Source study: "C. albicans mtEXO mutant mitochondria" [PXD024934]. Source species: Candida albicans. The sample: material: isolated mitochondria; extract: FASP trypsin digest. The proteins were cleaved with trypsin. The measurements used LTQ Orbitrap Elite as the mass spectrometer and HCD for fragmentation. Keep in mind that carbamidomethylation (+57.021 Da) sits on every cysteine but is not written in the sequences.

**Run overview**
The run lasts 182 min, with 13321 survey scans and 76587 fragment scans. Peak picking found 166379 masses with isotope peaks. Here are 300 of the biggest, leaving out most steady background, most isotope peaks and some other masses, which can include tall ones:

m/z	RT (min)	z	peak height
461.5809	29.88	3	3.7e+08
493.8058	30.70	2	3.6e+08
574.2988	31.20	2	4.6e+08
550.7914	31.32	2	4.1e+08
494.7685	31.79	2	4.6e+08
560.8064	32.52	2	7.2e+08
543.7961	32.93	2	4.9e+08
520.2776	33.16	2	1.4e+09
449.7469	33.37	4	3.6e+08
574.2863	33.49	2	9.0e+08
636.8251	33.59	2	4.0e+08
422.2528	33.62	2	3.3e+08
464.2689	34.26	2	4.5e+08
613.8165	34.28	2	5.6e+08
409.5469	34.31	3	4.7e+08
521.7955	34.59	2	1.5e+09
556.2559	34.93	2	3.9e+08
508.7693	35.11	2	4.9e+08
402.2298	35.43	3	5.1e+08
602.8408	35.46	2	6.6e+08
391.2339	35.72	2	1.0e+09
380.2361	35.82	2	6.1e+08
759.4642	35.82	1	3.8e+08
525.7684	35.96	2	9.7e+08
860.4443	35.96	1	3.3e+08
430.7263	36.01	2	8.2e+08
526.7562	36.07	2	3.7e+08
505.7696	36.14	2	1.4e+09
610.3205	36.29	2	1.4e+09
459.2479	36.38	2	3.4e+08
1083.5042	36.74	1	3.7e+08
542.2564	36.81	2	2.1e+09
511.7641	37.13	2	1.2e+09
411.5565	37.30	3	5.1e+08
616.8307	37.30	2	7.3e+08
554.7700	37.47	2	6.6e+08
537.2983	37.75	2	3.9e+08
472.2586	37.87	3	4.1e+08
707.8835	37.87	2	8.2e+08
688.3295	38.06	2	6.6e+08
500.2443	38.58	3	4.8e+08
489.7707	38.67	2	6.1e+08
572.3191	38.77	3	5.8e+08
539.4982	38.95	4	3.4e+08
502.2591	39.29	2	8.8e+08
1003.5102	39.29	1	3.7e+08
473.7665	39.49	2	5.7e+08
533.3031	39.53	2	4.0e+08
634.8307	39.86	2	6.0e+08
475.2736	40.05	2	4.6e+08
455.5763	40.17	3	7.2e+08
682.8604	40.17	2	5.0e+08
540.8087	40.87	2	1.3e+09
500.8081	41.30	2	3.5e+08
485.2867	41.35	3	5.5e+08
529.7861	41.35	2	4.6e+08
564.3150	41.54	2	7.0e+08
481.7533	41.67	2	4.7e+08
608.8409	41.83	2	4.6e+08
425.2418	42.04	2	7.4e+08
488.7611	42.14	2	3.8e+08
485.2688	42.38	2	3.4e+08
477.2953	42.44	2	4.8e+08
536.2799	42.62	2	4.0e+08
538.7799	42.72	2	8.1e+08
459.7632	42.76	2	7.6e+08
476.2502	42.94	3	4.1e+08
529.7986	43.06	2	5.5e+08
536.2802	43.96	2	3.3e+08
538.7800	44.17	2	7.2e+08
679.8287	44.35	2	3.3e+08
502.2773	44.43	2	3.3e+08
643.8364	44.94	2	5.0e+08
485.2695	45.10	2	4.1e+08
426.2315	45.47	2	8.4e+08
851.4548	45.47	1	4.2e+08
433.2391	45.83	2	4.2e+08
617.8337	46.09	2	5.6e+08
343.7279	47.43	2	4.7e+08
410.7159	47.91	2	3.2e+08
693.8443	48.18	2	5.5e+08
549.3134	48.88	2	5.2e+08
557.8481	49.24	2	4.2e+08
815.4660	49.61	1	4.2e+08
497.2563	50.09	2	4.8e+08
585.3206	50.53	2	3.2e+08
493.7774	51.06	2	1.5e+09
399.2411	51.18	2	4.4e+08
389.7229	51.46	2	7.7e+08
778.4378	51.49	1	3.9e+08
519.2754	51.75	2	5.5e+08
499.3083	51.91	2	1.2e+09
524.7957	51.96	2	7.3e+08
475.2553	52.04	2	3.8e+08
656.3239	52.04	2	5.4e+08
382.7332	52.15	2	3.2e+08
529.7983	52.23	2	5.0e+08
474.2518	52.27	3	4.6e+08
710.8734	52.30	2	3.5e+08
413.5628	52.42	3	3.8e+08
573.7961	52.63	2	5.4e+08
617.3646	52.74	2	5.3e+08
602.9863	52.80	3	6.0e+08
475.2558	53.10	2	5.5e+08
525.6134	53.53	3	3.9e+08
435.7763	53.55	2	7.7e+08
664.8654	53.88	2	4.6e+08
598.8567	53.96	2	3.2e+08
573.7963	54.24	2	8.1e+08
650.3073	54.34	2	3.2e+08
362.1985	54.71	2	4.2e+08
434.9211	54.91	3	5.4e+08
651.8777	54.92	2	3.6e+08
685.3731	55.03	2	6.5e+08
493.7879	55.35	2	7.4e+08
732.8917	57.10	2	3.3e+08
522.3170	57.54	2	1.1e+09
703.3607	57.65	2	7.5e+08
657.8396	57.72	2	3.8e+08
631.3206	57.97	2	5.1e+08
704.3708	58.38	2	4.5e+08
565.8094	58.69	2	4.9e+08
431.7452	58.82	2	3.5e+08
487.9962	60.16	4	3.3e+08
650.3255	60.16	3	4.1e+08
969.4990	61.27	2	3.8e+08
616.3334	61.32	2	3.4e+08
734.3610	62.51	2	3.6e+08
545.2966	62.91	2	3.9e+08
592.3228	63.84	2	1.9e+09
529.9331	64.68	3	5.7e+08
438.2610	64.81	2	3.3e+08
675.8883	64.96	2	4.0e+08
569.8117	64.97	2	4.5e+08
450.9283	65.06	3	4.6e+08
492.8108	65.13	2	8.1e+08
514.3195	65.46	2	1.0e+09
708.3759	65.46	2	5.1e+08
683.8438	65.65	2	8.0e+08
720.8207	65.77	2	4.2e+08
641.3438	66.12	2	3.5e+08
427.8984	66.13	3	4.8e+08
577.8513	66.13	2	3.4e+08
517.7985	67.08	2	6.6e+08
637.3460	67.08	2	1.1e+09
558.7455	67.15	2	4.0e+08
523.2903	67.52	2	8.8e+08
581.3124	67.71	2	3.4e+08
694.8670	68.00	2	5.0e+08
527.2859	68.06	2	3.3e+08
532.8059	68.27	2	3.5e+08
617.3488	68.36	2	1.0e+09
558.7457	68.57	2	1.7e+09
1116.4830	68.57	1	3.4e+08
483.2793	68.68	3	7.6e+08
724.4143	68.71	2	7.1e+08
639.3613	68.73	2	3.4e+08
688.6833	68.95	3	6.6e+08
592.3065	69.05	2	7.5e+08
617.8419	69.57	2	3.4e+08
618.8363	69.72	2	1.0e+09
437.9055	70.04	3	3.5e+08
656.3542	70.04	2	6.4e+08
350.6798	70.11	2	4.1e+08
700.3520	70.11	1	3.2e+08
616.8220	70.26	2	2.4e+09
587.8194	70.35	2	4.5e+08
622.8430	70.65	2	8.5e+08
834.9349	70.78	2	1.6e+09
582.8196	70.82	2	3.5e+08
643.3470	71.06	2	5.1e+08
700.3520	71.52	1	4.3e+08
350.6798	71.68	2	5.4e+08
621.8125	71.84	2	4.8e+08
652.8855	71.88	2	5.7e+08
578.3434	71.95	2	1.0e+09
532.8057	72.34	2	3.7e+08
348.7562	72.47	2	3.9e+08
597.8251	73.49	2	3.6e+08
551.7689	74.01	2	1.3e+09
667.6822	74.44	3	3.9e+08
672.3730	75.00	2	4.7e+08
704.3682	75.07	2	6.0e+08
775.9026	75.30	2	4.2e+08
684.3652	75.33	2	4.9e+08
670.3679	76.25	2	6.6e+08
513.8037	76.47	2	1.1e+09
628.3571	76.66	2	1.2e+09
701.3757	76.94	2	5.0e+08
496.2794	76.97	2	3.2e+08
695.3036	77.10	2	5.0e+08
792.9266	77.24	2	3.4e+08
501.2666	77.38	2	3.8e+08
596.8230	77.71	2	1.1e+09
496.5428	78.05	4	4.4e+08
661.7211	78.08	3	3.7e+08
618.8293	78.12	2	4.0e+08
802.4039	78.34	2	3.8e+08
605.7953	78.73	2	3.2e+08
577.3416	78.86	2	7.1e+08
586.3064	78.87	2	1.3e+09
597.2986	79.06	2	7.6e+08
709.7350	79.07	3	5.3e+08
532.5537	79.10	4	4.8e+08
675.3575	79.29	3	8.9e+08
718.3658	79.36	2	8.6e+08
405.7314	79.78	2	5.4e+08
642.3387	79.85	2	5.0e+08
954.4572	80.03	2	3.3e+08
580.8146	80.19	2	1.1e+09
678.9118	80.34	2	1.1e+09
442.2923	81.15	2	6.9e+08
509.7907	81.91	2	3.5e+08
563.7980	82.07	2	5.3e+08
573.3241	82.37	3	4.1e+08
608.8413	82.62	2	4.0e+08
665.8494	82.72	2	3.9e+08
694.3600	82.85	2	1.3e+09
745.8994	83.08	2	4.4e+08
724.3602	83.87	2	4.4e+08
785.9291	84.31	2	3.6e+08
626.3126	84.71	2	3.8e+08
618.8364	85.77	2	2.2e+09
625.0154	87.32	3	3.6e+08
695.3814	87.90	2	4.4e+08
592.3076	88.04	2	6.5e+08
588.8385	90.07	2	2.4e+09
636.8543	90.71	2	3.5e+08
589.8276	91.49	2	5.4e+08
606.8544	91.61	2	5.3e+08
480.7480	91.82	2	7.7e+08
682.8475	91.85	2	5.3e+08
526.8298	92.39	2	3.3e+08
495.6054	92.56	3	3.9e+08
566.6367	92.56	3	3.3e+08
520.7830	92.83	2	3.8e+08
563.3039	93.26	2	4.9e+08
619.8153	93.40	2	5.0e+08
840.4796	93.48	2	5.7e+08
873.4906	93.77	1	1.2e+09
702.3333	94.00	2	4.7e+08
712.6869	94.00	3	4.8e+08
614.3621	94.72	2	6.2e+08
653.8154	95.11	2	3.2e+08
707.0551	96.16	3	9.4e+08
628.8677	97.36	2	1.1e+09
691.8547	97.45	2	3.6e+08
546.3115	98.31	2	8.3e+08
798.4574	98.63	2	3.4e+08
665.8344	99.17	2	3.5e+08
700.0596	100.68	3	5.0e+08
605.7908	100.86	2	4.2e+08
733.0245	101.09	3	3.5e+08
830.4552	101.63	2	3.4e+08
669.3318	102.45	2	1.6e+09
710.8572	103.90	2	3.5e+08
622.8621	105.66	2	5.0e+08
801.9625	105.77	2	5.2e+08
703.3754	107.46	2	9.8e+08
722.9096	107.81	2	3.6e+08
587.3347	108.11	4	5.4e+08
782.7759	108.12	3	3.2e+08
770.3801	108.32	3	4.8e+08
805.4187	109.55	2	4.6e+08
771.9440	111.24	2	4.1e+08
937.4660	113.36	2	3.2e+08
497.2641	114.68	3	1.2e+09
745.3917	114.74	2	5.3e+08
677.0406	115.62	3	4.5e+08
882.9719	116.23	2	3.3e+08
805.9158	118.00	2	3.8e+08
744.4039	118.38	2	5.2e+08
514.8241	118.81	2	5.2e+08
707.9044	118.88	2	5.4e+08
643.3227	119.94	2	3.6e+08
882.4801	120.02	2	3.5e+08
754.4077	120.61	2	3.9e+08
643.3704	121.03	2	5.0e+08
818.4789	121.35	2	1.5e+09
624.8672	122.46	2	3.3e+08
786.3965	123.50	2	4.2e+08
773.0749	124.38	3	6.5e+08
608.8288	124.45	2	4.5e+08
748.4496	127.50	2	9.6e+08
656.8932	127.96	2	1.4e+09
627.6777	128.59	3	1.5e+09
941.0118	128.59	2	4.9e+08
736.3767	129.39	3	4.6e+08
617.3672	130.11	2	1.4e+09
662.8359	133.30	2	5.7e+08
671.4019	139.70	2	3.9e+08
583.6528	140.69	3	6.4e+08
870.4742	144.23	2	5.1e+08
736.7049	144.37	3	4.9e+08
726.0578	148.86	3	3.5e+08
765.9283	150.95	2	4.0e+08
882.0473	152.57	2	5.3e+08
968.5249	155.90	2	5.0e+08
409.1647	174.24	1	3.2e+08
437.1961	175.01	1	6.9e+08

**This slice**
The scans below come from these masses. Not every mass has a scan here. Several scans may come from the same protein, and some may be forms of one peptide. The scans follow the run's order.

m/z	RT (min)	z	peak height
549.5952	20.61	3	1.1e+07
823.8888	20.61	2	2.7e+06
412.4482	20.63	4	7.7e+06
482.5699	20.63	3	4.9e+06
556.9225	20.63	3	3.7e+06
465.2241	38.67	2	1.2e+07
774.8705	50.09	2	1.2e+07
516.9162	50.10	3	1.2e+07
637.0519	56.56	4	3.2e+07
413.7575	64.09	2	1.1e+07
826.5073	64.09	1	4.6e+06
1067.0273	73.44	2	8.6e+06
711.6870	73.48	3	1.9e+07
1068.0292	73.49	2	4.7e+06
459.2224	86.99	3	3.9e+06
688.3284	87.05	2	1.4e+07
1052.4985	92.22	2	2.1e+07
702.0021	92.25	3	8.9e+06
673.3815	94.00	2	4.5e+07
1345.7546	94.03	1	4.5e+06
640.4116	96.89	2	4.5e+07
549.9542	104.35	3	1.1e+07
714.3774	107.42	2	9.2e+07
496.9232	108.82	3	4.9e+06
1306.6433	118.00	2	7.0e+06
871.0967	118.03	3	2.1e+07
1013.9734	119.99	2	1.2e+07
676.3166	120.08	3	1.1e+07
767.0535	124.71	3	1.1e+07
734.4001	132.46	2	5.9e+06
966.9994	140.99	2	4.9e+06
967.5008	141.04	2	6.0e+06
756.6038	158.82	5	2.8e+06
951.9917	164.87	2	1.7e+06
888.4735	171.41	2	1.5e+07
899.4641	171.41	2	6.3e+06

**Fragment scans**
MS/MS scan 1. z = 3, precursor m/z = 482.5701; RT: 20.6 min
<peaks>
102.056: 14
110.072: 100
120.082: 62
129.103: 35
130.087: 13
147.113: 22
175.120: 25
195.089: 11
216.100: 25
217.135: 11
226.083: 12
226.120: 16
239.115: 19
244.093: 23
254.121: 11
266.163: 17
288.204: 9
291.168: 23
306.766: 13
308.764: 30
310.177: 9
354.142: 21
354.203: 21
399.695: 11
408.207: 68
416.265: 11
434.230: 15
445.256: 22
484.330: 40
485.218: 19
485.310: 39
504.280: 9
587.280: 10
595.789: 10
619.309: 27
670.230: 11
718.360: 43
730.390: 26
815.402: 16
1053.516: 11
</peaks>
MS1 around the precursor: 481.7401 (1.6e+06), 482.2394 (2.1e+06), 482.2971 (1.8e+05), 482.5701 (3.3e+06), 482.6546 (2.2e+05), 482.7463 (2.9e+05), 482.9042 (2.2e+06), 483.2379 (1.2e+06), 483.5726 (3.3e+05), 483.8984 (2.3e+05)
Candidate: PSAHNAEEGHQLR (85%)
Fragment matches:
ion	m/z
immonium E	102.056
immonium H	110.072
y1	175.120
b5++	254.121
y2	288.204
y3	416.265
y10-NH3++	587.280
y10++	595.789
y9	1053.516

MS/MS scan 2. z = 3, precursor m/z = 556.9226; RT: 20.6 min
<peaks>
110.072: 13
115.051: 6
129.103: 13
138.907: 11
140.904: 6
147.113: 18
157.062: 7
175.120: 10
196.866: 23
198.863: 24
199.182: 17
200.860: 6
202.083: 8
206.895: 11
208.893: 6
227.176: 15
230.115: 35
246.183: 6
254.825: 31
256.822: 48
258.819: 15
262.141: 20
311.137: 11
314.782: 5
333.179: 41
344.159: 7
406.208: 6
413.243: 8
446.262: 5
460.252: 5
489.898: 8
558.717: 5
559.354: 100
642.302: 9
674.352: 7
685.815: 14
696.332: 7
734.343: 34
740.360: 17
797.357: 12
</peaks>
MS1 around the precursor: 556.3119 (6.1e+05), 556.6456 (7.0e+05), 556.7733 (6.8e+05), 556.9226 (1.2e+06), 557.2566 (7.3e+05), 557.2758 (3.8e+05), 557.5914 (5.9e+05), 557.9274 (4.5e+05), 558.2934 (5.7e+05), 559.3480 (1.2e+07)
Candidate: SNPSAHNAEEGHQLR, carrying a sodium ion in place of a proton (+21.982 Da) at an undetermined site (40%)
Fragment matches:
ion	m/z
immonium H	110.072
y1	175.120
b2	202.083
y13+++	489.898
b11++	558.717
y11++	642.302
y12++	685.815
y13++	734.343

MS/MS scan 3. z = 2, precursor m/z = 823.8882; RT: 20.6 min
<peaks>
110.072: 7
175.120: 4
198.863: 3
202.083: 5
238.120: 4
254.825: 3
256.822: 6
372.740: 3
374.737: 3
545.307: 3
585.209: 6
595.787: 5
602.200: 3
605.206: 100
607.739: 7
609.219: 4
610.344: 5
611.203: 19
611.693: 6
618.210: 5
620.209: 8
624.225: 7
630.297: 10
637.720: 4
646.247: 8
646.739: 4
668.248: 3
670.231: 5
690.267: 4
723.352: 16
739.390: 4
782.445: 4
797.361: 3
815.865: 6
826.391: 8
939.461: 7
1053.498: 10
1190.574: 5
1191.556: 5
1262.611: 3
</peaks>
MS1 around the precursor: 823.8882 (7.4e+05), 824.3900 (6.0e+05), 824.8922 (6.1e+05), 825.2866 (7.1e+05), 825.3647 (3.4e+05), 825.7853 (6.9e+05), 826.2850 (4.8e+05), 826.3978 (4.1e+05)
Against scan 1, this peptide measures about 201.07 Da heavier. The two peak together, so the shorter may have broken off the longer in the ion source. The peaks in common include scan 1's y1, y9 and y10++.
Candidate: SNPSAHNAEEGHQLR (99%)
Fragment matches:
ion	m/z
immonium H	110.072
y1	175.120
b2	202.083
y10++	595.787
b12-NH3++	607.739
y5	610.344
y13++	723.352
y6	739.390
y8	939.461
y9	1053.498
y10	1190.574

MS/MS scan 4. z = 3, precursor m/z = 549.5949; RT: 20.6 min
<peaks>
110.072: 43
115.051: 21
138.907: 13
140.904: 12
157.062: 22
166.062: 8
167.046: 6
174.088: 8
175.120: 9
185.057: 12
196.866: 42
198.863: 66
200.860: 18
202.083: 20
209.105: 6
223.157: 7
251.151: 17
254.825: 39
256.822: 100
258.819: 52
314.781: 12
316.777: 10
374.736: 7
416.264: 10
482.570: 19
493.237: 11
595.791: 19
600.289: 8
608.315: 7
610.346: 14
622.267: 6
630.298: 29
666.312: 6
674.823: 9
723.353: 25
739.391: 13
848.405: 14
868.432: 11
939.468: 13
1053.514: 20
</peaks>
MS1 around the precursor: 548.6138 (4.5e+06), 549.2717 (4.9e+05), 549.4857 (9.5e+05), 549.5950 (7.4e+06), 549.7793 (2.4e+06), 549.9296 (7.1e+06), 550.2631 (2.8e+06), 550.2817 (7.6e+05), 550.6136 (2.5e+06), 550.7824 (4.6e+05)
The same neutral mass as scan 3, in a different charge state and at about the same time. Recurring here: that scan's b2, y1, y5, y6, y8, y9, y10++ and y13++.
Candidate: SNPSAHNAEEGHQLR (99%)
Fragment matches:
ion	m/z
immonium H	110.072
a2	174.088
y1	175.120
b2-NH3	185.057
b2	202.083
y3	416.264
y13+++	482.570
y10++	595.791
y5	610.346
y12-NH3++	666.312
y12++	674.823
y13++	723.353
y6	739.391
y7	868.432
y8	939.468
y9	1053.514

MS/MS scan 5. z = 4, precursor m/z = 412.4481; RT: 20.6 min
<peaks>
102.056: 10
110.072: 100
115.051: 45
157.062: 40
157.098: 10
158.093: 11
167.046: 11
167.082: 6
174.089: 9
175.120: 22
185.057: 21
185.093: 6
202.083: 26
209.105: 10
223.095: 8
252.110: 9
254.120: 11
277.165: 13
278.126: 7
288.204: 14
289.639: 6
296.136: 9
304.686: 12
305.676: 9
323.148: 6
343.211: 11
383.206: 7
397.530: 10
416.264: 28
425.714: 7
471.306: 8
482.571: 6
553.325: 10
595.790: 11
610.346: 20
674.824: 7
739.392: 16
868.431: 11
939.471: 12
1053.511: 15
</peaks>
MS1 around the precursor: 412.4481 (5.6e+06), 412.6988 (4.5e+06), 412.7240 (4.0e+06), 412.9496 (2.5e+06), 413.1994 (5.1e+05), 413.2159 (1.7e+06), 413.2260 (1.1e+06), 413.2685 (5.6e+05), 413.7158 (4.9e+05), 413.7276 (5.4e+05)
Same neutral mass as scan 4, in a different charge state and at about the same time. Shared peaks include scan 4's y5, y6, y7, y8, y9, y10++, y12++ and y13+++.
Candidate: SNPSAHNAEEGHQLR (99%)
Fragment matches:
ion	m/z
immonium E	102.056
immonium H	110.072
PS-CO internal	157.098
y1-NH3	158.093
PS-H2O internal	167.082
a2	174.089
y1	175.120
b2-NH3	185.057
PS internal	185.093
b2	202.083
AH internal	209.105
HN internal	252.110
y4++	277.165
SAH-H2O internal	278.126
y2	288.204
SAH internal	296.136
y5++	305.676
AHN internal	323.148
y10+++	397.530
y3	416.264
y7-H2O++	425.714
y13+++	482.571
y4	553.325
y10++	595.790
y5	610.346
y12++	674.824
y6	739.392
y7	868.431
y8	939.471
y9	1053.511

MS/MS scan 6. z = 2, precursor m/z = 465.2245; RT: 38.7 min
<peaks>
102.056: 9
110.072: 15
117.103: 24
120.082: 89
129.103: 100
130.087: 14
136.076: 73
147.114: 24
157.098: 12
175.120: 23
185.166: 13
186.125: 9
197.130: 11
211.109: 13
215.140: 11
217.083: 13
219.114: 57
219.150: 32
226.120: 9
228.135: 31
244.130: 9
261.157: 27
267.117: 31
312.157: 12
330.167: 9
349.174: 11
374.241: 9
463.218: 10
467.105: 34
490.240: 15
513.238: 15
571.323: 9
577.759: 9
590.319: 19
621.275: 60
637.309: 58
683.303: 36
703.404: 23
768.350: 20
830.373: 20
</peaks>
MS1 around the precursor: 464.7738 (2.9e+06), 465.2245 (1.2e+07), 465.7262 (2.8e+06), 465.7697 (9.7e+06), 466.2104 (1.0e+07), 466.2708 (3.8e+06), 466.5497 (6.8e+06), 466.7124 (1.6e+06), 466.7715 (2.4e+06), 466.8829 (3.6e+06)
Candidate: VFGYNSDK (99%)
Fragment matches:
ion	m/z
immonium F	120.082
y1-H2O	129.103
y1-NH3	130.087
immonium Y	136.076
y1	147.114
a2	219.150
y2-H2O	244.130
y3	349.174
y4	463.218
y6	683.303
y7	830.373

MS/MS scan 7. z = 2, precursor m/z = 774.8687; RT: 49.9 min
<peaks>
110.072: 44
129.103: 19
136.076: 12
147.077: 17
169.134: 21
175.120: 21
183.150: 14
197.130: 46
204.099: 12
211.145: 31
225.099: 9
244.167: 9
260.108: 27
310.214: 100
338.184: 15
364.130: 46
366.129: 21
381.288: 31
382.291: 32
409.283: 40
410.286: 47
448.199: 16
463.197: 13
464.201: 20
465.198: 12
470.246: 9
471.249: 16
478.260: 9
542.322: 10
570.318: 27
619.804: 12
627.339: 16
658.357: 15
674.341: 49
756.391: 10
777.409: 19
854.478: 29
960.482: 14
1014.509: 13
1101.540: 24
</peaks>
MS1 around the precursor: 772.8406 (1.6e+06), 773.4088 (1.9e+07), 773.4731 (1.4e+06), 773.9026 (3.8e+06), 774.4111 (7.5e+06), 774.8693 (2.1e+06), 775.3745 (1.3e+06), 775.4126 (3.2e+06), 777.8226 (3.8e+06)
Candidate: YFHSCPVPSAVER (99%)
Fragment matches:
ion	m/z
immonium H	110.072
immonium Y	136.076
y1	175.120
b3	448.199
y11++	619.804
y6	658.357
y8	854.478
y9	1014.509
y10	1101.540

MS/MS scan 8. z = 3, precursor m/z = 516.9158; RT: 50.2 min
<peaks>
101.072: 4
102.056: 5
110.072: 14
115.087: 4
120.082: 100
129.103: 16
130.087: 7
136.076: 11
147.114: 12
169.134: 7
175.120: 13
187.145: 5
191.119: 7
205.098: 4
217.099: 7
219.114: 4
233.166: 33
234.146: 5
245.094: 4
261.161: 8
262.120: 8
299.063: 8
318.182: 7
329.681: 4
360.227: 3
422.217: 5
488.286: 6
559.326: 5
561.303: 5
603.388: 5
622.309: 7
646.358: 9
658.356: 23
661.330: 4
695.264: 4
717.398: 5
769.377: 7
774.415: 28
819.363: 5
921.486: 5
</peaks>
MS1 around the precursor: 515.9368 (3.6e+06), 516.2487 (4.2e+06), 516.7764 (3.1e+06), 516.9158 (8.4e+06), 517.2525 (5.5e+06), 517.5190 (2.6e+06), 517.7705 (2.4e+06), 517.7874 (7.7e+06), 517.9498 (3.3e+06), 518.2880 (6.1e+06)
Candidate: YFHSCPVPSAVER (90%)
Fragment matches:
ion	m/z
immonium E	102.056
immonium H	110.072
immonium F	120.082
immonium Y	136.076
y1	175.120
y6++	329.681
y5	561.303
y6	658.356
b5	695.264

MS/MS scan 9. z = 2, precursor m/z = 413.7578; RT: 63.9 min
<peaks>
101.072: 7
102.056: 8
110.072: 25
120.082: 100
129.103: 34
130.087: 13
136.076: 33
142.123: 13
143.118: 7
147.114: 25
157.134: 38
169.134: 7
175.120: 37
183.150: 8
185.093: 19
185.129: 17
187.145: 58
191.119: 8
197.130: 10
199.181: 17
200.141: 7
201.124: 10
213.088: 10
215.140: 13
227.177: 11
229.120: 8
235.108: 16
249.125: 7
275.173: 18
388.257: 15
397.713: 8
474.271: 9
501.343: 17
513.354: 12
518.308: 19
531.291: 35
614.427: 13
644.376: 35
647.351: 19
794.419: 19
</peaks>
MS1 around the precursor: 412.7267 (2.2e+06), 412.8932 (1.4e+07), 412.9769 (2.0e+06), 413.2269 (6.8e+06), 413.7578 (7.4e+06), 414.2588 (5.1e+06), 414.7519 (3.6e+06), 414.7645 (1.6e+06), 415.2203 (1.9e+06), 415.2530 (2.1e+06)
Candidate: DPLLLGAK (99%)
Fragment matches:
ion	m/z
y1-H2O	129.103
y1-NH3	130.087
y1	147.114
a2	185.093
y2-H2O	200.141
y2-NH3	201.124
b2	213.088
y3	275.173
y4	388.257
y5	501.343
y6	614.427

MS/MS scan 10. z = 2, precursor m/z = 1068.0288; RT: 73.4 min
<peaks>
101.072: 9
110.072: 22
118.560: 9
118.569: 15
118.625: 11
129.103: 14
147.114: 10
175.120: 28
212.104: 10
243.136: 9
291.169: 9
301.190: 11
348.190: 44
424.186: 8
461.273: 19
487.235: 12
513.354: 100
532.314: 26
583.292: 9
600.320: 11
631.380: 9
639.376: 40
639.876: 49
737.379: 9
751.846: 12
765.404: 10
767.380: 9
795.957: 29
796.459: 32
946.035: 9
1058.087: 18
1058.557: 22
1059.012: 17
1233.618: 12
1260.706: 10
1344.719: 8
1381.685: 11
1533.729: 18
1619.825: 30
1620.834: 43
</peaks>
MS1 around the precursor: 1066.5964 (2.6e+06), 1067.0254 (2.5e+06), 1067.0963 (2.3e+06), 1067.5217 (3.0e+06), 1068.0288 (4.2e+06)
Candidate: NPGAFIHYSNSAQDVAIGGSK isolated at M+2 (99%)
Fragment matches:
ion	m/z
immonium Q	101.072
immonium H	110.072
y1-H2O	129.103
y1	147.114
b2	212.104
y3	291.169
y4	348.190
y5	461.273
b5	487.235
y6	532.314
b6-NH3	583.292
b6	600.320
y7	631.380
b7	737.379
b14++	751.846
y15++	767.380
y13	1233.618
y15	1533.729

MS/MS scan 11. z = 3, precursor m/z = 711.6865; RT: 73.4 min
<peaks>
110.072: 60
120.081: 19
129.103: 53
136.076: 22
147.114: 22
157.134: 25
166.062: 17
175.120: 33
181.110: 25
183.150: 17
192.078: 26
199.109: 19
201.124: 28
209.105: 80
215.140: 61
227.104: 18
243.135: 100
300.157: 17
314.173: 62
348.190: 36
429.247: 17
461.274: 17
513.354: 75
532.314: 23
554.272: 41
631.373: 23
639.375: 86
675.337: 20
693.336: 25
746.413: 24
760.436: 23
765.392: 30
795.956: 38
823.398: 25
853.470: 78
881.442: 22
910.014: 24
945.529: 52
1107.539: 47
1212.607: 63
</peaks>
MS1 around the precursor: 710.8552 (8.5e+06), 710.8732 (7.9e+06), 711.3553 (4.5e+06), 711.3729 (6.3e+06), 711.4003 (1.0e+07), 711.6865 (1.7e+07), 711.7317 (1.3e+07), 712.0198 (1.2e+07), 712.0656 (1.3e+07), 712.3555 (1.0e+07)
Candidate: NPGAFIHYSNSAQDVAIGGSK (90%)
Fragment matches:
ion	m/z
immonium H	110.072
immonium F	120.081
y1-H2O	129.103
immonium Y	136.076
y1	147.114
y4	348.190
y5	461.274
y6	532.314
y7	631.373
y8	746.413

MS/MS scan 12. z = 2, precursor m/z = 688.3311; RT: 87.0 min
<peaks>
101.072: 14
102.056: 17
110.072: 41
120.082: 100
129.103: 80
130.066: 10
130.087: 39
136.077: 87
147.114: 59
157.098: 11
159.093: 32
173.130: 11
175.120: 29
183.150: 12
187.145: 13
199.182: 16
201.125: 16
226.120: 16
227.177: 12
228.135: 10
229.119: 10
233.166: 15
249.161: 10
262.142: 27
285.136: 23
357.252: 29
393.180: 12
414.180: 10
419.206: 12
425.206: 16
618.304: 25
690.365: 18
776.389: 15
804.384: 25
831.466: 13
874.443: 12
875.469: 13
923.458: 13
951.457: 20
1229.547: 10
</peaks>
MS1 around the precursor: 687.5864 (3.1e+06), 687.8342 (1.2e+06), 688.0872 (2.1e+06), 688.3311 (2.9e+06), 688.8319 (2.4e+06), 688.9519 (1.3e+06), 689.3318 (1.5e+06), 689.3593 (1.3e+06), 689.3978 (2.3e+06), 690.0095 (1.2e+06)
Candidate: RFDAQWFYDK (99%)
Fragment matches:
ion	m/z
immonium Q	101.072
immonium F	120.082
y1-H2O	129.103
y1-NH3	130.087
immonium Y	136.077
y1	147.114
immonium W	159.093
y2	262.142
b3	419.206
y3	425.206
b5	618.304
a6	776.389
b6	804.384
a7	923.458
b7	951.457
b9	1229.547

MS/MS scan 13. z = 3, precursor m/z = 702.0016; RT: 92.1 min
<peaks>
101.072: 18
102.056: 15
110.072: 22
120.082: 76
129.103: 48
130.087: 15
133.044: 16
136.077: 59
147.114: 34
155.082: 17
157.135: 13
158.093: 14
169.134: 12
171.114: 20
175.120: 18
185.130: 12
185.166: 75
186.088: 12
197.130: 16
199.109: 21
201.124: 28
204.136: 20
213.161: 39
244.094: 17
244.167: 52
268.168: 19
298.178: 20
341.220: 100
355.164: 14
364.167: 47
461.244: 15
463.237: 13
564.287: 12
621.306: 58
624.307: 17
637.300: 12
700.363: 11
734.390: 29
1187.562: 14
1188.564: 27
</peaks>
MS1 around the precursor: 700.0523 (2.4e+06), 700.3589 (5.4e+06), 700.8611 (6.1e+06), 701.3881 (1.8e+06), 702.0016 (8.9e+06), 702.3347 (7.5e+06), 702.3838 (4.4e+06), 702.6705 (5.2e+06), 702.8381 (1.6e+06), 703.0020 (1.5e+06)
Candidate: TPVYYFQGGNNELGTVCGK (99%)
Fragment matches:
ion	m/z
immonium Q	101.072
immonium E	102.056
immonium F	120.082
y1-H2O	129.103
y1-NH3	130.087
immonium C(cam)	133.044
immonium Y	136.077
y1	147.114
QG-CO internal	158.093
PV-CO internal	169.134
a2	171.114
QG internal	186.088
PV internal	197.130
b2	199.109
TV internal	201.124
y2	204.136
NE internal	244.094
b3	298.178
y3	364.167
b4	461.244
y4	463.237
y5	564.287
y6	621.306
b5	624.307
y7	734.390
y12-H2O	1187.562

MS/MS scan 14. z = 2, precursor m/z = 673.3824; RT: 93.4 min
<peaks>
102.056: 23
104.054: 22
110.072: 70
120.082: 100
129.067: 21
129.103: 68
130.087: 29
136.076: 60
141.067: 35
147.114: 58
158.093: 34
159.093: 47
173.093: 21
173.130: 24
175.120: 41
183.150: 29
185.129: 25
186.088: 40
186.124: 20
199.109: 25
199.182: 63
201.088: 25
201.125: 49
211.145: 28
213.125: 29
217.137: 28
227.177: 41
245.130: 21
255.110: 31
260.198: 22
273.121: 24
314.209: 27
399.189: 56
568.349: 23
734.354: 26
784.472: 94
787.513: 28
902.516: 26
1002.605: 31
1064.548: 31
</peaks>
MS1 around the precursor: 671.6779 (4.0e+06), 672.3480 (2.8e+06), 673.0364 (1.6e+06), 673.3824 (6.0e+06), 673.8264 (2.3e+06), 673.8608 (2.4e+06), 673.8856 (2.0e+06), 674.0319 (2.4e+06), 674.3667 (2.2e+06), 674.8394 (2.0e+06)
Candidate: GTNAGASPFVIAIK (90%)
Fragment matches:
ion	m/z
immonium F	120.082
y1-H2O	129.103
y1-NH3	130.087
b2-H2O	141.067
y1	147.114
b3-H2O	255.110
y2	260.198
b3	273.121
y3-NH3	314.209
y7	787.513
y10	1002.605

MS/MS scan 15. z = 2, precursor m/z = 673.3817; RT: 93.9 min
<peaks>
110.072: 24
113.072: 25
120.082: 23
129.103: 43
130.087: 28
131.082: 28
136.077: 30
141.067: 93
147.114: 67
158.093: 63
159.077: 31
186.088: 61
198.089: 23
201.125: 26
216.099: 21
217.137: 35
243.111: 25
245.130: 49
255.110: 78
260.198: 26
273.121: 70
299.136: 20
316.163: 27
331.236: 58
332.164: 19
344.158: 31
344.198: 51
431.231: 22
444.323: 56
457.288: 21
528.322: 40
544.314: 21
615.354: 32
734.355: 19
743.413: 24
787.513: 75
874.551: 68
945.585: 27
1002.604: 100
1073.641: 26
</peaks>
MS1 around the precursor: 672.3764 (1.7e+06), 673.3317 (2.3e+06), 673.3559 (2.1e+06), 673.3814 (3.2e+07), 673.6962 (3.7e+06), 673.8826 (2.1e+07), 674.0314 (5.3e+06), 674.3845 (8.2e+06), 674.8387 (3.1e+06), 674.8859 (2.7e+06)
Same precursor as scan 14. Shared peaks include scan 14's b3, y1, y2, y7 and y10.
Candidate: GTNAGASPFVIAIK (99%)
Fragment matches:
ion	m/z
immonium F	120.082
y1-H2O	129.103
y1-NH3	130.087
a2	131.082
b2-H2O	141.067
y1	147.114
NA-CO internal	158.093
b2	159.077
NA internal	186.088
TN-H2O internal	198.089
TN internal	216.099
PF-CO internal	217.137
NAG internal	243.111
PF internal	245.130
b3-H2O	255.110
y2	260.198
b3	273.121
a4	316.163
y3	331.236
SPF internal	332.164
b4	344.158
PFV internal	344.198
SPFV internal	431.231
y4	444.323
y11-H2O++	528.322
y7	787.513
y8	874.551
y9	945.585
y10	1002.604
y11	1073.641

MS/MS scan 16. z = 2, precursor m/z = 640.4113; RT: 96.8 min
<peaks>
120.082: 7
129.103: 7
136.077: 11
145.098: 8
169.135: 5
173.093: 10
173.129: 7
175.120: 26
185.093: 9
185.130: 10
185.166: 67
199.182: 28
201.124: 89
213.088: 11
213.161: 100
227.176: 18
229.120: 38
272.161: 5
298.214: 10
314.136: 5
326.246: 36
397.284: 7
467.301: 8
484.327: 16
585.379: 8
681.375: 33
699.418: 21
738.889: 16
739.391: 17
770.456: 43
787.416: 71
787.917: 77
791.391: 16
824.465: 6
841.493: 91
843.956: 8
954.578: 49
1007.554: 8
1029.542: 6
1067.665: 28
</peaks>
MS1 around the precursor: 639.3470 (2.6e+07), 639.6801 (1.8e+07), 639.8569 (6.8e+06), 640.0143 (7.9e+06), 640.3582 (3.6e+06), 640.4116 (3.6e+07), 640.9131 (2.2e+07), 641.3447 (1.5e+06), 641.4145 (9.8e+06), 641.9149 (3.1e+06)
Candidate: LVIIAANTPVLR (99%)
Fragment matches:
ion	m/z
y1	175.120
IA internal	185.130
a2	185.166
II-CO internal	199.182
b2	213.161
II internal	227.176
IIA internal	298.214
b3	326.246
VIIA internal	397.284
y4-NH3	467.301
y4	484.327
y5	585.379
y6	699.418
y7	770.456
y8-NH3	824.465
y8	841.493
y9	954.578
y10	1067.665

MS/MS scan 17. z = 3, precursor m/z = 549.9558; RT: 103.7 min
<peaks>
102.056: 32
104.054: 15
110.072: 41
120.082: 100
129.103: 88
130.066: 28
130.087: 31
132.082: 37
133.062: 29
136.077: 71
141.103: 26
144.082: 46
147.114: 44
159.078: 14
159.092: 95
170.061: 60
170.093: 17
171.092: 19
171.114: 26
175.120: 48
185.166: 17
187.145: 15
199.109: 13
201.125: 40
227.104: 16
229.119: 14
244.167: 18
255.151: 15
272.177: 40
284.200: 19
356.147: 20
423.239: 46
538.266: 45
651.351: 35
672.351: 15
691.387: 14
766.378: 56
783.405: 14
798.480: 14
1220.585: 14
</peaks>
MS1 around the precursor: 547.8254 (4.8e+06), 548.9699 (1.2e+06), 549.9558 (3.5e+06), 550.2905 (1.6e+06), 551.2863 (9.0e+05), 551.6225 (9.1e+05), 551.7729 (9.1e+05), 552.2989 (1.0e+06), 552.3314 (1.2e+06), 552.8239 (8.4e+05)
Candidate: WLKPEEVDLDTFR (99%)
Fragment matches:
ion	m/z
immonium E	102.056
immonium F	120.082
immonium W	159.092
y1	175.120
a2	272.177
PEE internal	356.147
y3	423.239
y4	538.266
y5	651.351
y6	766.378
b6	783.405
y10	1220.585

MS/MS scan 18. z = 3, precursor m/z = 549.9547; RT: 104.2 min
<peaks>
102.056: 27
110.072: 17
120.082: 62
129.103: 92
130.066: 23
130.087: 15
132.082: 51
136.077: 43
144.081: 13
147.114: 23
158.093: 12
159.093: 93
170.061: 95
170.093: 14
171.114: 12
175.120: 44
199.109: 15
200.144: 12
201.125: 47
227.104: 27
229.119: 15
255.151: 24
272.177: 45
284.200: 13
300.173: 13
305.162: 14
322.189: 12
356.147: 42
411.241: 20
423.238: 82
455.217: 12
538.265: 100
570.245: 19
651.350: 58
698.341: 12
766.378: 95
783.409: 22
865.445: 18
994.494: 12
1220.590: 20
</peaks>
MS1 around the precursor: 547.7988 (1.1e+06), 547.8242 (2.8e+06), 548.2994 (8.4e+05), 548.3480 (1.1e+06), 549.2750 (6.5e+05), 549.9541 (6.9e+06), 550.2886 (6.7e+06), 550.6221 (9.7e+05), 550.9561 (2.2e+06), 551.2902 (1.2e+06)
Same precursor as scan 17. Recurring here: that scan's b6, y1, y3, y4, y5, y6 and y10.
Candidate: WLKPEEVDLDTFR (99%)
Fragment matches:
ion	m/z
immonium E	102.056
immonium F	120.082
y1-NH3	158.093
immonium W	159.093
y1	175.120
PE-CO internal	199.109
EV-CO internal	201.125
PE internal	227.104
EV internal	229.119
a2	272.177
b2	300.173
y2-NH3	305.162
y2	322.189
PEE internal	356.147
b3-NH3	411.241
y3	423.238
PEEV internal	455.217
y4	538.265
PEEVD internal	570.245
y5	651.350
y6	766.378
b6	783.409
y7	865.445
y8	994.494
y10	1220.590

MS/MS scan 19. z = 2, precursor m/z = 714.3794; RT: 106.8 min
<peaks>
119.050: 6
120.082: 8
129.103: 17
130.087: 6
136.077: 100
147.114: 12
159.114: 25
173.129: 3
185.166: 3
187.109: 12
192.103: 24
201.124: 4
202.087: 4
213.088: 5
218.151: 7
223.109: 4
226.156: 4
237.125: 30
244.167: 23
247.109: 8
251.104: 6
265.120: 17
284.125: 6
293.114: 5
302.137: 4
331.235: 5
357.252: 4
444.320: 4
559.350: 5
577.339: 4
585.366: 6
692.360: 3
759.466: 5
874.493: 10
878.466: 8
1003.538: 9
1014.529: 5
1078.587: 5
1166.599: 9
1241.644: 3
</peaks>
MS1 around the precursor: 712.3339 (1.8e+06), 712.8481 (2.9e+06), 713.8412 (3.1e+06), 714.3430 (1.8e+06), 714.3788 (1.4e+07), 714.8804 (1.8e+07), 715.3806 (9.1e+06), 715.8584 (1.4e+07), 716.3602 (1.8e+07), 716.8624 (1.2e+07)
Candidate: SVYSLSVDGYLPK (99%)
Fragment matches:
ion	m/z
y1-H2O	129.103
y1-NH3	130.087
immonium Y	136.077
y1	147.114
a2	159.114
SL-CO internal	173.129
b2	187.109
SL internal	201.124
YS-CO internal	223.109
y2-H2O	226.156
y2	244.167
YS internal	251.104
SVD-H2O internal	284.125
SVD internal	302.137
y3	357.252
y5	577.339
y6	692.360
y8	878.466
y10	1078.587
y11	1241.644

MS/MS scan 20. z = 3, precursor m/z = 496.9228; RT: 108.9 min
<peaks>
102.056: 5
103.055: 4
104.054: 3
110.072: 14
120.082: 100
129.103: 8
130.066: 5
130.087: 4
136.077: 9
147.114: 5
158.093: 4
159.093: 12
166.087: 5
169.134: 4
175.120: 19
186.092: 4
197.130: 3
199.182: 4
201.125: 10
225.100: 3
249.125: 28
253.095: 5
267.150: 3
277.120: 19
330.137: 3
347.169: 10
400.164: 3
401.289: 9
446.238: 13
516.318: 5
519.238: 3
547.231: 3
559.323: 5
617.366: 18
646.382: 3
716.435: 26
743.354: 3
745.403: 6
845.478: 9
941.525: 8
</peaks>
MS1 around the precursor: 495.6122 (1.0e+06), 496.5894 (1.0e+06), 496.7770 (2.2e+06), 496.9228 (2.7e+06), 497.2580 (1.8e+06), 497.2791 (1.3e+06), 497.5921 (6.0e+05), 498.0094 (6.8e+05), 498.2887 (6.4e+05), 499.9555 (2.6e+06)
Candidate: FFDHPVWLVGDR isolated at M+1 (99%)
Fragment matches:
ion	m/z
immonium H	110.072
immonium F	120.082
y1-NH3	158.093
immonium W	159.093
PV-CO internal	169.134
y1	175.120
PV internal	197.130
DH-CO internal	225.100
DH internal	253.095
a2	267.150
y3	347.169
FDH internal	400.164
y4	446.238
a4	519.238
b4	547.231
y5	559.323
b6	743.354
y6	745.403
y8	941.525

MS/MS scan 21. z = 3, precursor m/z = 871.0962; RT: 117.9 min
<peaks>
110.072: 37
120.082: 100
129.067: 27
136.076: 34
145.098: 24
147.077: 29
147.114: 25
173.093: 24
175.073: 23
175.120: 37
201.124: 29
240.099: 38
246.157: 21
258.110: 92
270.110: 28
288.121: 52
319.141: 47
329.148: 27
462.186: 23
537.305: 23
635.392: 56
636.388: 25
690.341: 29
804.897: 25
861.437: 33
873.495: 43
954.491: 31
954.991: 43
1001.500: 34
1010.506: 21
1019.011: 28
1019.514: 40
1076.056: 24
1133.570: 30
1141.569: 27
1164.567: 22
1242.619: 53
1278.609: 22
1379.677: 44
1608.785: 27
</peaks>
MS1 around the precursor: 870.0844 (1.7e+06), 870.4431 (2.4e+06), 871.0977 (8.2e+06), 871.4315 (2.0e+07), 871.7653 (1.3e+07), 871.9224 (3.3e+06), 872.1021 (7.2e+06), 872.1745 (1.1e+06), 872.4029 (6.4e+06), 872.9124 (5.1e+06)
Candidate: SSTADLESVITQHTNNYDLYIAR (99%)
Fragment matches:
ion	m/z
immonium H	110.072
immonium Y	136.076
TA-CO internal	145.098
a2	147.077
TA internal	173.093
b2	175.073
y1	175.120
y2	246.157
b3-H2O	258.110
TAD-H2O internal	270.110
TAD internal	288.121
b4-H2O	329.148
b5	462.186
y5	635.392
y11++	690.341
y13++	804.897
y14++	861.437
y16++	954.491
y16++ M+1	954.991
y8-NH3	1010.506
y17++	1019.011
y17++ M+1	1019.514
y9	1141.569
y10	1242.619
y11	1379.677
y13	1608.785

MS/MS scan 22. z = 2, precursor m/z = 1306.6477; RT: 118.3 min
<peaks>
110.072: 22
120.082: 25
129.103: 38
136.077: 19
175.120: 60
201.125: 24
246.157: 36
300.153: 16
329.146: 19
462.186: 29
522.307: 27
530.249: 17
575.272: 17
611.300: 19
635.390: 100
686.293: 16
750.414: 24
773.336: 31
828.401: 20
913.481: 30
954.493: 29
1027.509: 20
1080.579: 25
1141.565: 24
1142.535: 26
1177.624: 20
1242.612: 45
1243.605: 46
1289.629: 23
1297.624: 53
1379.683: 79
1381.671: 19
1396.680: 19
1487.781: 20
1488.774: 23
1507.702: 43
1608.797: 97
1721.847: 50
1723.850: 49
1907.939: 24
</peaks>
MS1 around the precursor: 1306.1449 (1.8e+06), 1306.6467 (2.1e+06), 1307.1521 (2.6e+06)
Candidate: SSTADLESVITQHTNNYDLYIAR isolated at M+1 (99%)
Fragment matches:
ion	m/z
immonium H	110.072
immonium Y	136.077
y1	175.120
y2	246.157
b4-H2O	329.146
b5	462.186
y4	522.307
b6	575.272
y5	635.390
b7-H2O	686.293
y6	750.414
b8-H2O	773.336
y7	913.481
y16++	954.493
y8	1027.509
y9	1141.565
y10	1242.612
y10 M+1	1243.605
p-NH3++	1297.624
y11	1379.683
y12	1507.702
y13	1608.797
y14	1721.847
y16	1907.939

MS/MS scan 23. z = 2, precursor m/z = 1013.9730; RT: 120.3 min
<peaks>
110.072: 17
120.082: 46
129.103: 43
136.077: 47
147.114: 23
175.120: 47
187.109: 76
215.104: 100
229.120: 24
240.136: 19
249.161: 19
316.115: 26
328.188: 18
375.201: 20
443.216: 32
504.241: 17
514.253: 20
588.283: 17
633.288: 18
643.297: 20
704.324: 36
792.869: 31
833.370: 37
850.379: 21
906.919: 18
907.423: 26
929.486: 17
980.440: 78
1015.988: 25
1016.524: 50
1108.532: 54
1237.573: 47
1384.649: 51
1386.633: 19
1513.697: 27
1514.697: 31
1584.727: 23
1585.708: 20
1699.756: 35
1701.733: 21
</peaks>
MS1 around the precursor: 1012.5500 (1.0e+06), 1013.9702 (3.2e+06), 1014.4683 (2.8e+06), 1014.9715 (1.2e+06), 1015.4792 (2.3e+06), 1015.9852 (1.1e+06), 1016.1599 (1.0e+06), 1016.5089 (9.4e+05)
Candidate: DVIDAEFEKFEAEEAER (99%)
Fragment matches:
ion	m/z
immonium F	120.082
y1	175.120
a2	187.109
b2	215.104
ID internal	229.120
DAE internal	316.115
b3	328.188
y3	375.201
b4	443.216
y4	504.241
b5	514.253
y5	633.288
b6	643.297
y6	704.324
y13++	792.869
y7	833.370
y14++	850.379
y15++	906.919
y15++ M+1	907.423
y8	980.440
y9	1108.532
y10	1237.573
y11	1384.649
y12	1513.697
y12 M+1	1514.697
y13	1584.727
y14	1699.756

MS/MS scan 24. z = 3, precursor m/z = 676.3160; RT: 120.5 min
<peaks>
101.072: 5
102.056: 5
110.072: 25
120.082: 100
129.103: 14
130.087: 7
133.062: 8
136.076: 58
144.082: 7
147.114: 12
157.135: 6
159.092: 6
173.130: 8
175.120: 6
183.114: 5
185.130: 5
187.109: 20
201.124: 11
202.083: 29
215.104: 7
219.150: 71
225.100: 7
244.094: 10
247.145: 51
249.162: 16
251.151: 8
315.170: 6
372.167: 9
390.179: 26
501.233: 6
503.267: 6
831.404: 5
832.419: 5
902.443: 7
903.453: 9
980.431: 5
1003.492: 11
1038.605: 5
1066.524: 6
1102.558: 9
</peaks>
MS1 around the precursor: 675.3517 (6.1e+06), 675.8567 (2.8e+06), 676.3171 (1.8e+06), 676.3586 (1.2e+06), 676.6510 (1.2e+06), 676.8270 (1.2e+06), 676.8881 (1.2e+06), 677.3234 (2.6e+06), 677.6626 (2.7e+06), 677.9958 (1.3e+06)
Same neutral mass as scan 23, in a different charge state and at about the same time. Shared peaks include that scan's b2, y1 and y8.
Candidate: DVIDAEFEKFEAEEAER (60%)
Fragment matches:
ion	m/z
immonium E	102.056
immonium F	120.082
y1	175.120
a2	187.109
b2	215.104
y8	980.431

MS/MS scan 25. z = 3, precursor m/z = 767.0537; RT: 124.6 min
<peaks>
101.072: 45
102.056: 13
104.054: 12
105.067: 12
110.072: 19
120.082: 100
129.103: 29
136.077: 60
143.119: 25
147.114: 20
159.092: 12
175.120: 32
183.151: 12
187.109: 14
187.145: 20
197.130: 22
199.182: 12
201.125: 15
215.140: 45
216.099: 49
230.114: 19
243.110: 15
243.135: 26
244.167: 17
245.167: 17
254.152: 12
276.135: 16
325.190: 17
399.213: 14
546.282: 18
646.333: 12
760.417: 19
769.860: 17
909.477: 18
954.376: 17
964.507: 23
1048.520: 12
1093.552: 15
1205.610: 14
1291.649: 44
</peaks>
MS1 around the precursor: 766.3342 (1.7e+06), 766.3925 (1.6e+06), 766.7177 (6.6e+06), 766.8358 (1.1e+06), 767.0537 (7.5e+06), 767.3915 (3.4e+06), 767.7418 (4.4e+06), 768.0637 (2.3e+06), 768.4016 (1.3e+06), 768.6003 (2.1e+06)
Candidate: ITQFFQNQPTEGFTLFSHR isolated at M+1 (90%)
Fragment matches:
ion	m/z
immonium Q	101.072
immonium E	102.056
immonium H	110.072
immonium F	120.082
y1	175.120
a2	187.145
b2-H2O	197.130
b2	215.140
TQ internal	230.114
QN internal	243.110
QF internal	276.135
b3-H2O	325.190
y3	399.213
y4	546.282
y11++	646.333
y6	760.417
y8	964.507
y9	1093.552
b10	1205.610
y11	1291.649

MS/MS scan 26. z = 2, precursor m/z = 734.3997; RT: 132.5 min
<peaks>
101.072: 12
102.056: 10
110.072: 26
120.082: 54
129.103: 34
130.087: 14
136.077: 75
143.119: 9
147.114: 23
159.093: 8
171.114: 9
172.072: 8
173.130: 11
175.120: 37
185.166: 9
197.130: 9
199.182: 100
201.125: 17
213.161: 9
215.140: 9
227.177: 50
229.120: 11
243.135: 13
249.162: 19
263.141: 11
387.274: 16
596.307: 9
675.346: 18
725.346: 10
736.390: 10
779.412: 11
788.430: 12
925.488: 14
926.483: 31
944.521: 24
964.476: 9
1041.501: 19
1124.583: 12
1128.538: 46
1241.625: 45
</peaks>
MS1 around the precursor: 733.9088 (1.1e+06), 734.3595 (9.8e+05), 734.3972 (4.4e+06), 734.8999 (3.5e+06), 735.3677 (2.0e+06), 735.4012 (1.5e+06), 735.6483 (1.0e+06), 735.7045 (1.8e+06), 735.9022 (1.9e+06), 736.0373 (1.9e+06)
Candidate: LILSDFNYDVLR (99%)
Fragment matches:
ion	m/z
immonium F	120.082
immonium Y	136.077
LS-CO internal	173.130
y1	175.120
VL-CO internal	185.166
a2	199.182
LS internal	201.125
VL internal	213.161
b2	227.177
y3	387.274
y6	779.412
y7	926.483
y8	1041.501
y9	1128.538
y10	1241.625

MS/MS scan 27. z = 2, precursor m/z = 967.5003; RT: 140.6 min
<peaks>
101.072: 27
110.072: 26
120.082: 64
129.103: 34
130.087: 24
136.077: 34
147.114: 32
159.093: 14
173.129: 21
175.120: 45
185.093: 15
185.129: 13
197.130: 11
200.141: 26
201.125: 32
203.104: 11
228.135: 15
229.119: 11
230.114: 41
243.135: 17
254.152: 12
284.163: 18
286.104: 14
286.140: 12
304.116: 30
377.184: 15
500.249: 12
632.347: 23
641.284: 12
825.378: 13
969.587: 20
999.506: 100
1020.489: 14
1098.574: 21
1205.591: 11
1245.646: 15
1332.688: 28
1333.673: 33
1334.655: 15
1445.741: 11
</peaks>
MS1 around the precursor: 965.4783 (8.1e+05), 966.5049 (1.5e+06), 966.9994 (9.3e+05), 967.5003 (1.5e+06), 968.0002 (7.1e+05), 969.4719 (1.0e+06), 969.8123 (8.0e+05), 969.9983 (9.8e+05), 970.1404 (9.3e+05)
Candidate: TTVADLSFVPWNNVVDR isolated at M+1 (90%)
Fragment matches:
ion	m/z
immonium F	120.082
immonium W	159.093
y1	175.120
b2-H2O	185.093
b2	203.104
b3-H2O	284.163
VAD internal	286.140
y8	999.506
y9	1098.574
y10	1245.646
y11	1332.688

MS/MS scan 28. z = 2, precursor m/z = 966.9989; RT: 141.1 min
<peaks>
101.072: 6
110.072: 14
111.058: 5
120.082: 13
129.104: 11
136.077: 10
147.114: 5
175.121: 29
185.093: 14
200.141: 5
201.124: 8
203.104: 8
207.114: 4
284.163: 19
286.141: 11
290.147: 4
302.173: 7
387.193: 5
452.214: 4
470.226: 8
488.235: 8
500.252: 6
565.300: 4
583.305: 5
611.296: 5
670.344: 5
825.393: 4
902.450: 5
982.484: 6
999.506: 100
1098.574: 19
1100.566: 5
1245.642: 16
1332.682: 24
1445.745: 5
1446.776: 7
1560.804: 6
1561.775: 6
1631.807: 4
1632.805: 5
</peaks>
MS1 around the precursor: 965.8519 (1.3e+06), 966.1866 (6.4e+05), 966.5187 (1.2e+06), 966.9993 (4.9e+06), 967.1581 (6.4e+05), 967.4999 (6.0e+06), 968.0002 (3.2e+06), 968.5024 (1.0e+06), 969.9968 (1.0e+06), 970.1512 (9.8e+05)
Candidate: TTVADLSFVPWNNVVDR (99%)
Fragment matches:
ion	m/z
immonium F	120.082
y1	175.121
b2-H2O	185.093
TV internal	201.124
b2	203.104
b3-H2O	284.163
VAD internal	286.141
y2	290.147
b3	302.173
TVAD internal	387.193
b5-H2O	470.226
b5	488.235
y8++	500.252
b6-H2O	583.305
PWNNV internal	611.296
b7-H2O	670.344
y7	902.450
y8-NH3	982.484
y8	999.506
y9	1098.574
y10	1245.642
y11	1332.682
y12	1445.745
y13	1560.804
y14	1631.807
y14 M+1	1632.805

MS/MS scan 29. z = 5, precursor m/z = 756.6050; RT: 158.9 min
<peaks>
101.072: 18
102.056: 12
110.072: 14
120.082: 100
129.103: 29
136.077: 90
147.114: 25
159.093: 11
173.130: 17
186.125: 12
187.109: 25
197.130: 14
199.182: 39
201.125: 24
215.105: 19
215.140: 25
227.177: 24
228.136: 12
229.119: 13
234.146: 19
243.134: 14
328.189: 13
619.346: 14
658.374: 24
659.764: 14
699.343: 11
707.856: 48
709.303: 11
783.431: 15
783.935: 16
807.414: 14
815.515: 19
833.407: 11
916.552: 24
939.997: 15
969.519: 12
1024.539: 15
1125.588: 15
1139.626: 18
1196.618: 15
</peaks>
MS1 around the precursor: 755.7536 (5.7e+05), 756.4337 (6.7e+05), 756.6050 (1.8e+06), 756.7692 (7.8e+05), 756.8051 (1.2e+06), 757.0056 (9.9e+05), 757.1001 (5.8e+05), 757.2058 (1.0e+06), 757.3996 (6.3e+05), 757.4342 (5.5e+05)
Candidate: unidentified

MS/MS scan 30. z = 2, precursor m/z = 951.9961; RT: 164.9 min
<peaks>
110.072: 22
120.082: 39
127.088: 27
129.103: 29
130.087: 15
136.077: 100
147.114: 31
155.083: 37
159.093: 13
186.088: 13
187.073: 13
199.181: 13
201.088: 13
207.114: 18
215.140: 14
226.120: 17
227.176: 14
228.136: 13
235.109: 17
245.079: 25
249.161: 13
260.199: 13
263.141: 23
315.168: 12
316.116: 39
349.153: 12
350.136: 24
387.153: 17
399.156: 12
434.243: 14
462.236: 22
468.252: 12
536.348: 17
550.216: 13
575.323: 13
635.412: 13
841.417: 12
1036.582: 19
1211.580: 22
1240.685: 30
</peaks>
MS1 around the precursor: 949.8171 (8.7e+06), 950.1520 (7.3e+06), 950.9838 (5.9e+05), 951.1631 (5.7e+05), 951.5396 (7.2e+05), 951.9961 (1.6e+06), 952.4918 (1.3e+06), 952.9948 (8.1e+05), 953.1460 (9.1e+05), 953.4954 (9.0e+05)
Candidate: YADEALGFACGIVYLIK (99%)
Fragment matches:
ion	m/z
immonium F	120.082
y1-H2O	129.103
y1-NH3	130.087
immonium Y	136.077
y1	147.114
AD internal	187.073
LI-CO internal	199.181
EA internal	201.088
a2	207.114
LI internal	227.176
b2	235.109
DE internal	245.079
y2	260.199
VY internal	263.141
ADE internal	316.116
b3	350.136
ADEA internal	387.153
y4	536.348
b5	550.216
y5	635.412
y9	1036.582
y11	1240.685

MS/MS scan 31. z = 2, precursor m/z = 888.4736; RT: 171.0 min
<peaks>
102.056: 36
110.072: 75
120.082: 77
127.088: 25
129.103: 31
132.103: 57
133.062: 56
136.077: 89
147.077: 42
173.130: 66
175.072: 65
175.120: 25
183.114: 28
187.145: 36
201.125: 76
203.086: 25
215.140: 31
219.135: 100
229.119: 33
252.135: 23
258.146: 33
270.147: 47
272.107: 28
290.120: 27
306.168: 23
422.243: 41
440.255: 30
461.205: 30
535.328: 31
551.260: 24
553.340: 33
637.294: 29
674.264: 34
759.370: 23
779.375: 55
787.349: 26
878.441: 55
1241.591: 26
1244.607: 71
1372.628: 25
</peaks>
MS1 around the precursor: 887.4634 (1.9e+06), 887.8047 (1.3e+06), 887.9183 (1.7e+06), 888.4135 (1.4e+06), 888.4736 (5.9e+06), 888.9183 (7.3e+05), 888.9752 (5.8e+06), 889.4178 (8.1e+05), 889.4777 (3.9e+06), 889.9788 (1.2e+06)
Candidate: VGTLSILDAGDSDILSSI (90%)
Fragment matches:
ion	m/z
a2	129.103
y1	132.103
y2-H2O	201.125
y2	219.135
b3	258.146
y3	306.168
b5-H2O	440.255
b6-H2O	553.340
b13	1244.607

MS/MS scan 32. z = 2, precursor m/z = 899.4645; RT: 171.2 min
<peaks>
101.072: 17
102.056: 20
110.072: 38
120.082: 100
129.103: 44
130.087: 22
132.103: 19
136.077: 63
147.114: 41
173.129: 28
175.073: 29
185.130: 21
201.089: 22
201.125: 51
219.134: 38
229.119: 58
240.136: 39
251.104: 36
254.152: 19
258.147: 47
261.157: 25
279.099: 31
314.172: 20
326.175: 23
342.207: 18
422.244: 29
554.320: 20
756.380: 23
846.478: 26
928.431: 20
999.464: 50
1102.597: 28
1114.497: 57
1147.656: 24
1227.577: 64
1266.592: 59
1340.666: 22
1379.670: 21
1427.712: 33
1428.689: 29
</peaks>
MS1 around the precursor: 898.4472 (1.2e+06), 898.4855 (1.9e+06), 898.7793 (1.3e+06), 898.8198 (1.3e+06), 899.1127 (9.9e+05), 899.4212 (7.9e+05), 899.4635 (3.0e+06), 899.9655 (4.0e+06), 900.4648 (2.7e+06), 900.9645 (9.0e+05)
Relative to scan 31, the neutral mass is about 21.98 Da heavier. Shared peaks include that scan's b3, y1 and y2. Shifted by that mass: scan 31's b13 to 1266.592.
Candidate: VGTLSILDAGDSDILSSI with a sodium ion in place of a proton (+21.982 Da) (unlocalised) (90%)
Fragment matches:
ion	m/z
a2	129.103
y1	132.103
SS internal	175.073
y2-H2O	201.125
y2	219.134
LD internal	229.119
b3-H2O	240.136
D[Cation:Na]I internal	251.104
b3	258.147
ILD internal	342.207
y7	756.380
y9	928.431
y10	999.464
y11	1114.497
y12	1227.577
b13	1266.592
y13	1340.666
b14	1379.670

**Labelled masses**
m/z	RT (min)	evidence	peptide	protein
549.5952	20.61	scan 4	SNPSAHNAEEGHQLR	DIP5
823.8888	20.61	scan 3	SNPSAHNAEEGHQLR	DIP5
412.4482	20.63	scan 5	SNPSAHNAEEGHQLR	DIP5
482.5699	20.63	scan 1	PSAHNAEEGHQLR	DIP5
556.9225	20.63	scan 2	SNPSAHNAEEGHQLR + a sodium ion in place of a proton (+21.982 Da) (site open) (only a guess)	DIP5, if the peptide is right
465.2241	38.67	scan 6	VFGYNSDK	DIP5
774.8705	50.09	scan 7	YFHSCPVPSAVER	URE2
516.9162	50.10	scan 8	YFHSCPVPSAVER	URE2
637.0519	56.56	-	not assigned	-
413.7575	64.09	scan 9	DPLLLGAK	DIP5
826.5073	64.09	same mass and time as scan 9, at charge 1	DPLLLGAK	DIP5
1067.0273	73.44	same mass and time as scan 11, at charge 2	NPGAFIHYSNSAQDVAIGGSK	DIP5
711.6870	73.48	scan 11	NPGAFIHYSNSAQDVAIGGSK	DIP5
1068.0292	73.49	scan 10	NPGAFIHYSNSAQDVAIGGSK isolated at M+2	DIP5
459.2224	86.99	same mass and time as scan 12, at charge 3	RFDAQWFYDK	DIP5
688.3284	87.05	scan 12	RFDAQWFYDK	DIP5
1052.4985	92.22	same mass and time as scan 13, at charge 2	TPVYYFQGGNNELGTVCGK	RPL30
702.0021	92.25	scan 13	TPVYYFQGGNNELGTVCGK	RPL30
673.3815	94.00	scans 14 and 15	GTNAGASPFVIAIK	DIP5
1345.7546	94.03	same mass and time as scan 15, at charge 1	GTNAGASPFVIAIK	DIP5
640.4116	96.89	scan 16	LVIIAANTPVLR	RPL30
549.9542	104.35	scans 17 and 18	WLKPEEVDLDTFR	DIP5
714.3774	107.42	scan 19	SVYSLSVDGYLPK	DIP5
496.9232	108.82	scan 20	FFDHPVWLVGDR isolated at M+1	URE2
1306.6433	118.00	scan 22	SSTADLESVITQHTNNYDLYIAR isolated at M+1	DIP5
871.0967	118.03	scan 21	SSTADLESVITQHTNNYDLYIAR	DIP5
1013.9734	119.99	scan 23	DVIDAEFEKFEAEEAER	DIP5
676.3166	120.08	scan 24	DVIDAEFEKFEAEEAER (uncertain)	DIP5, if the peptide is right
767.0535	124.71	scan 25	ITQFFQNQPTEGFTLFSHR isolated at M+1	URE2
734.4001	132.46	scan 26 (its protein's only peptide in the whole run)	LILSDFNYDVLR	protein-histidine N-methyltransferase (A0A8H6F066) (rests on one peptide)
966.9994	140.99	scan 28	TTVADLSFVPWNNVVDR	URE2
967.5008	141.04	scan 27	TTVADLSFVPWNNVVDR isolated at M+1	URE2
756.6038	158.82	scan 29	not assigned	-
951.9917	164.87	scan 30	YADEALGFACGIVYLIK	DIP5
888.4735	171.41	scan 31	VGTLSILDAGDSDILSSI	RPL30
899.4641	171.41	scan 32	VGTLSILDAGDSDILSSI with a sodium ion in place of a proton (+21.982 Da) (unlocalised)	RPL30

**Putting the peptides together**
- Scans 1, 3, 4, 5, 6, 9, 10, 11, 12, 14, 15, 17, 18, 19, 21, 22, 23 and 30: 12 peptides of Dip5p (DIP5, A0A1D8PCR4). These scans cover residues 2-9, 18-55, 129-145, 237-257, 324-345, 378-390, 532-561 and 571-580 of its 586 residues. Scans 2 and 24 may belong here too.
- Scans 7, 8, 20, 25, 27 and 28: 4 peptides of Protein URE2 (URE2, Q96WL3). These scans cover residues 92-110, 225-237 and 284-312 of its 344 residues.
- Scans 13, 16, 31 and 32: 3 peptides of Large ribosomal subunit protein eL30 (RPL30, A0A1D8PM75). These scans cover residues 43-54, 67-85 and 89-106 of its 106 residues.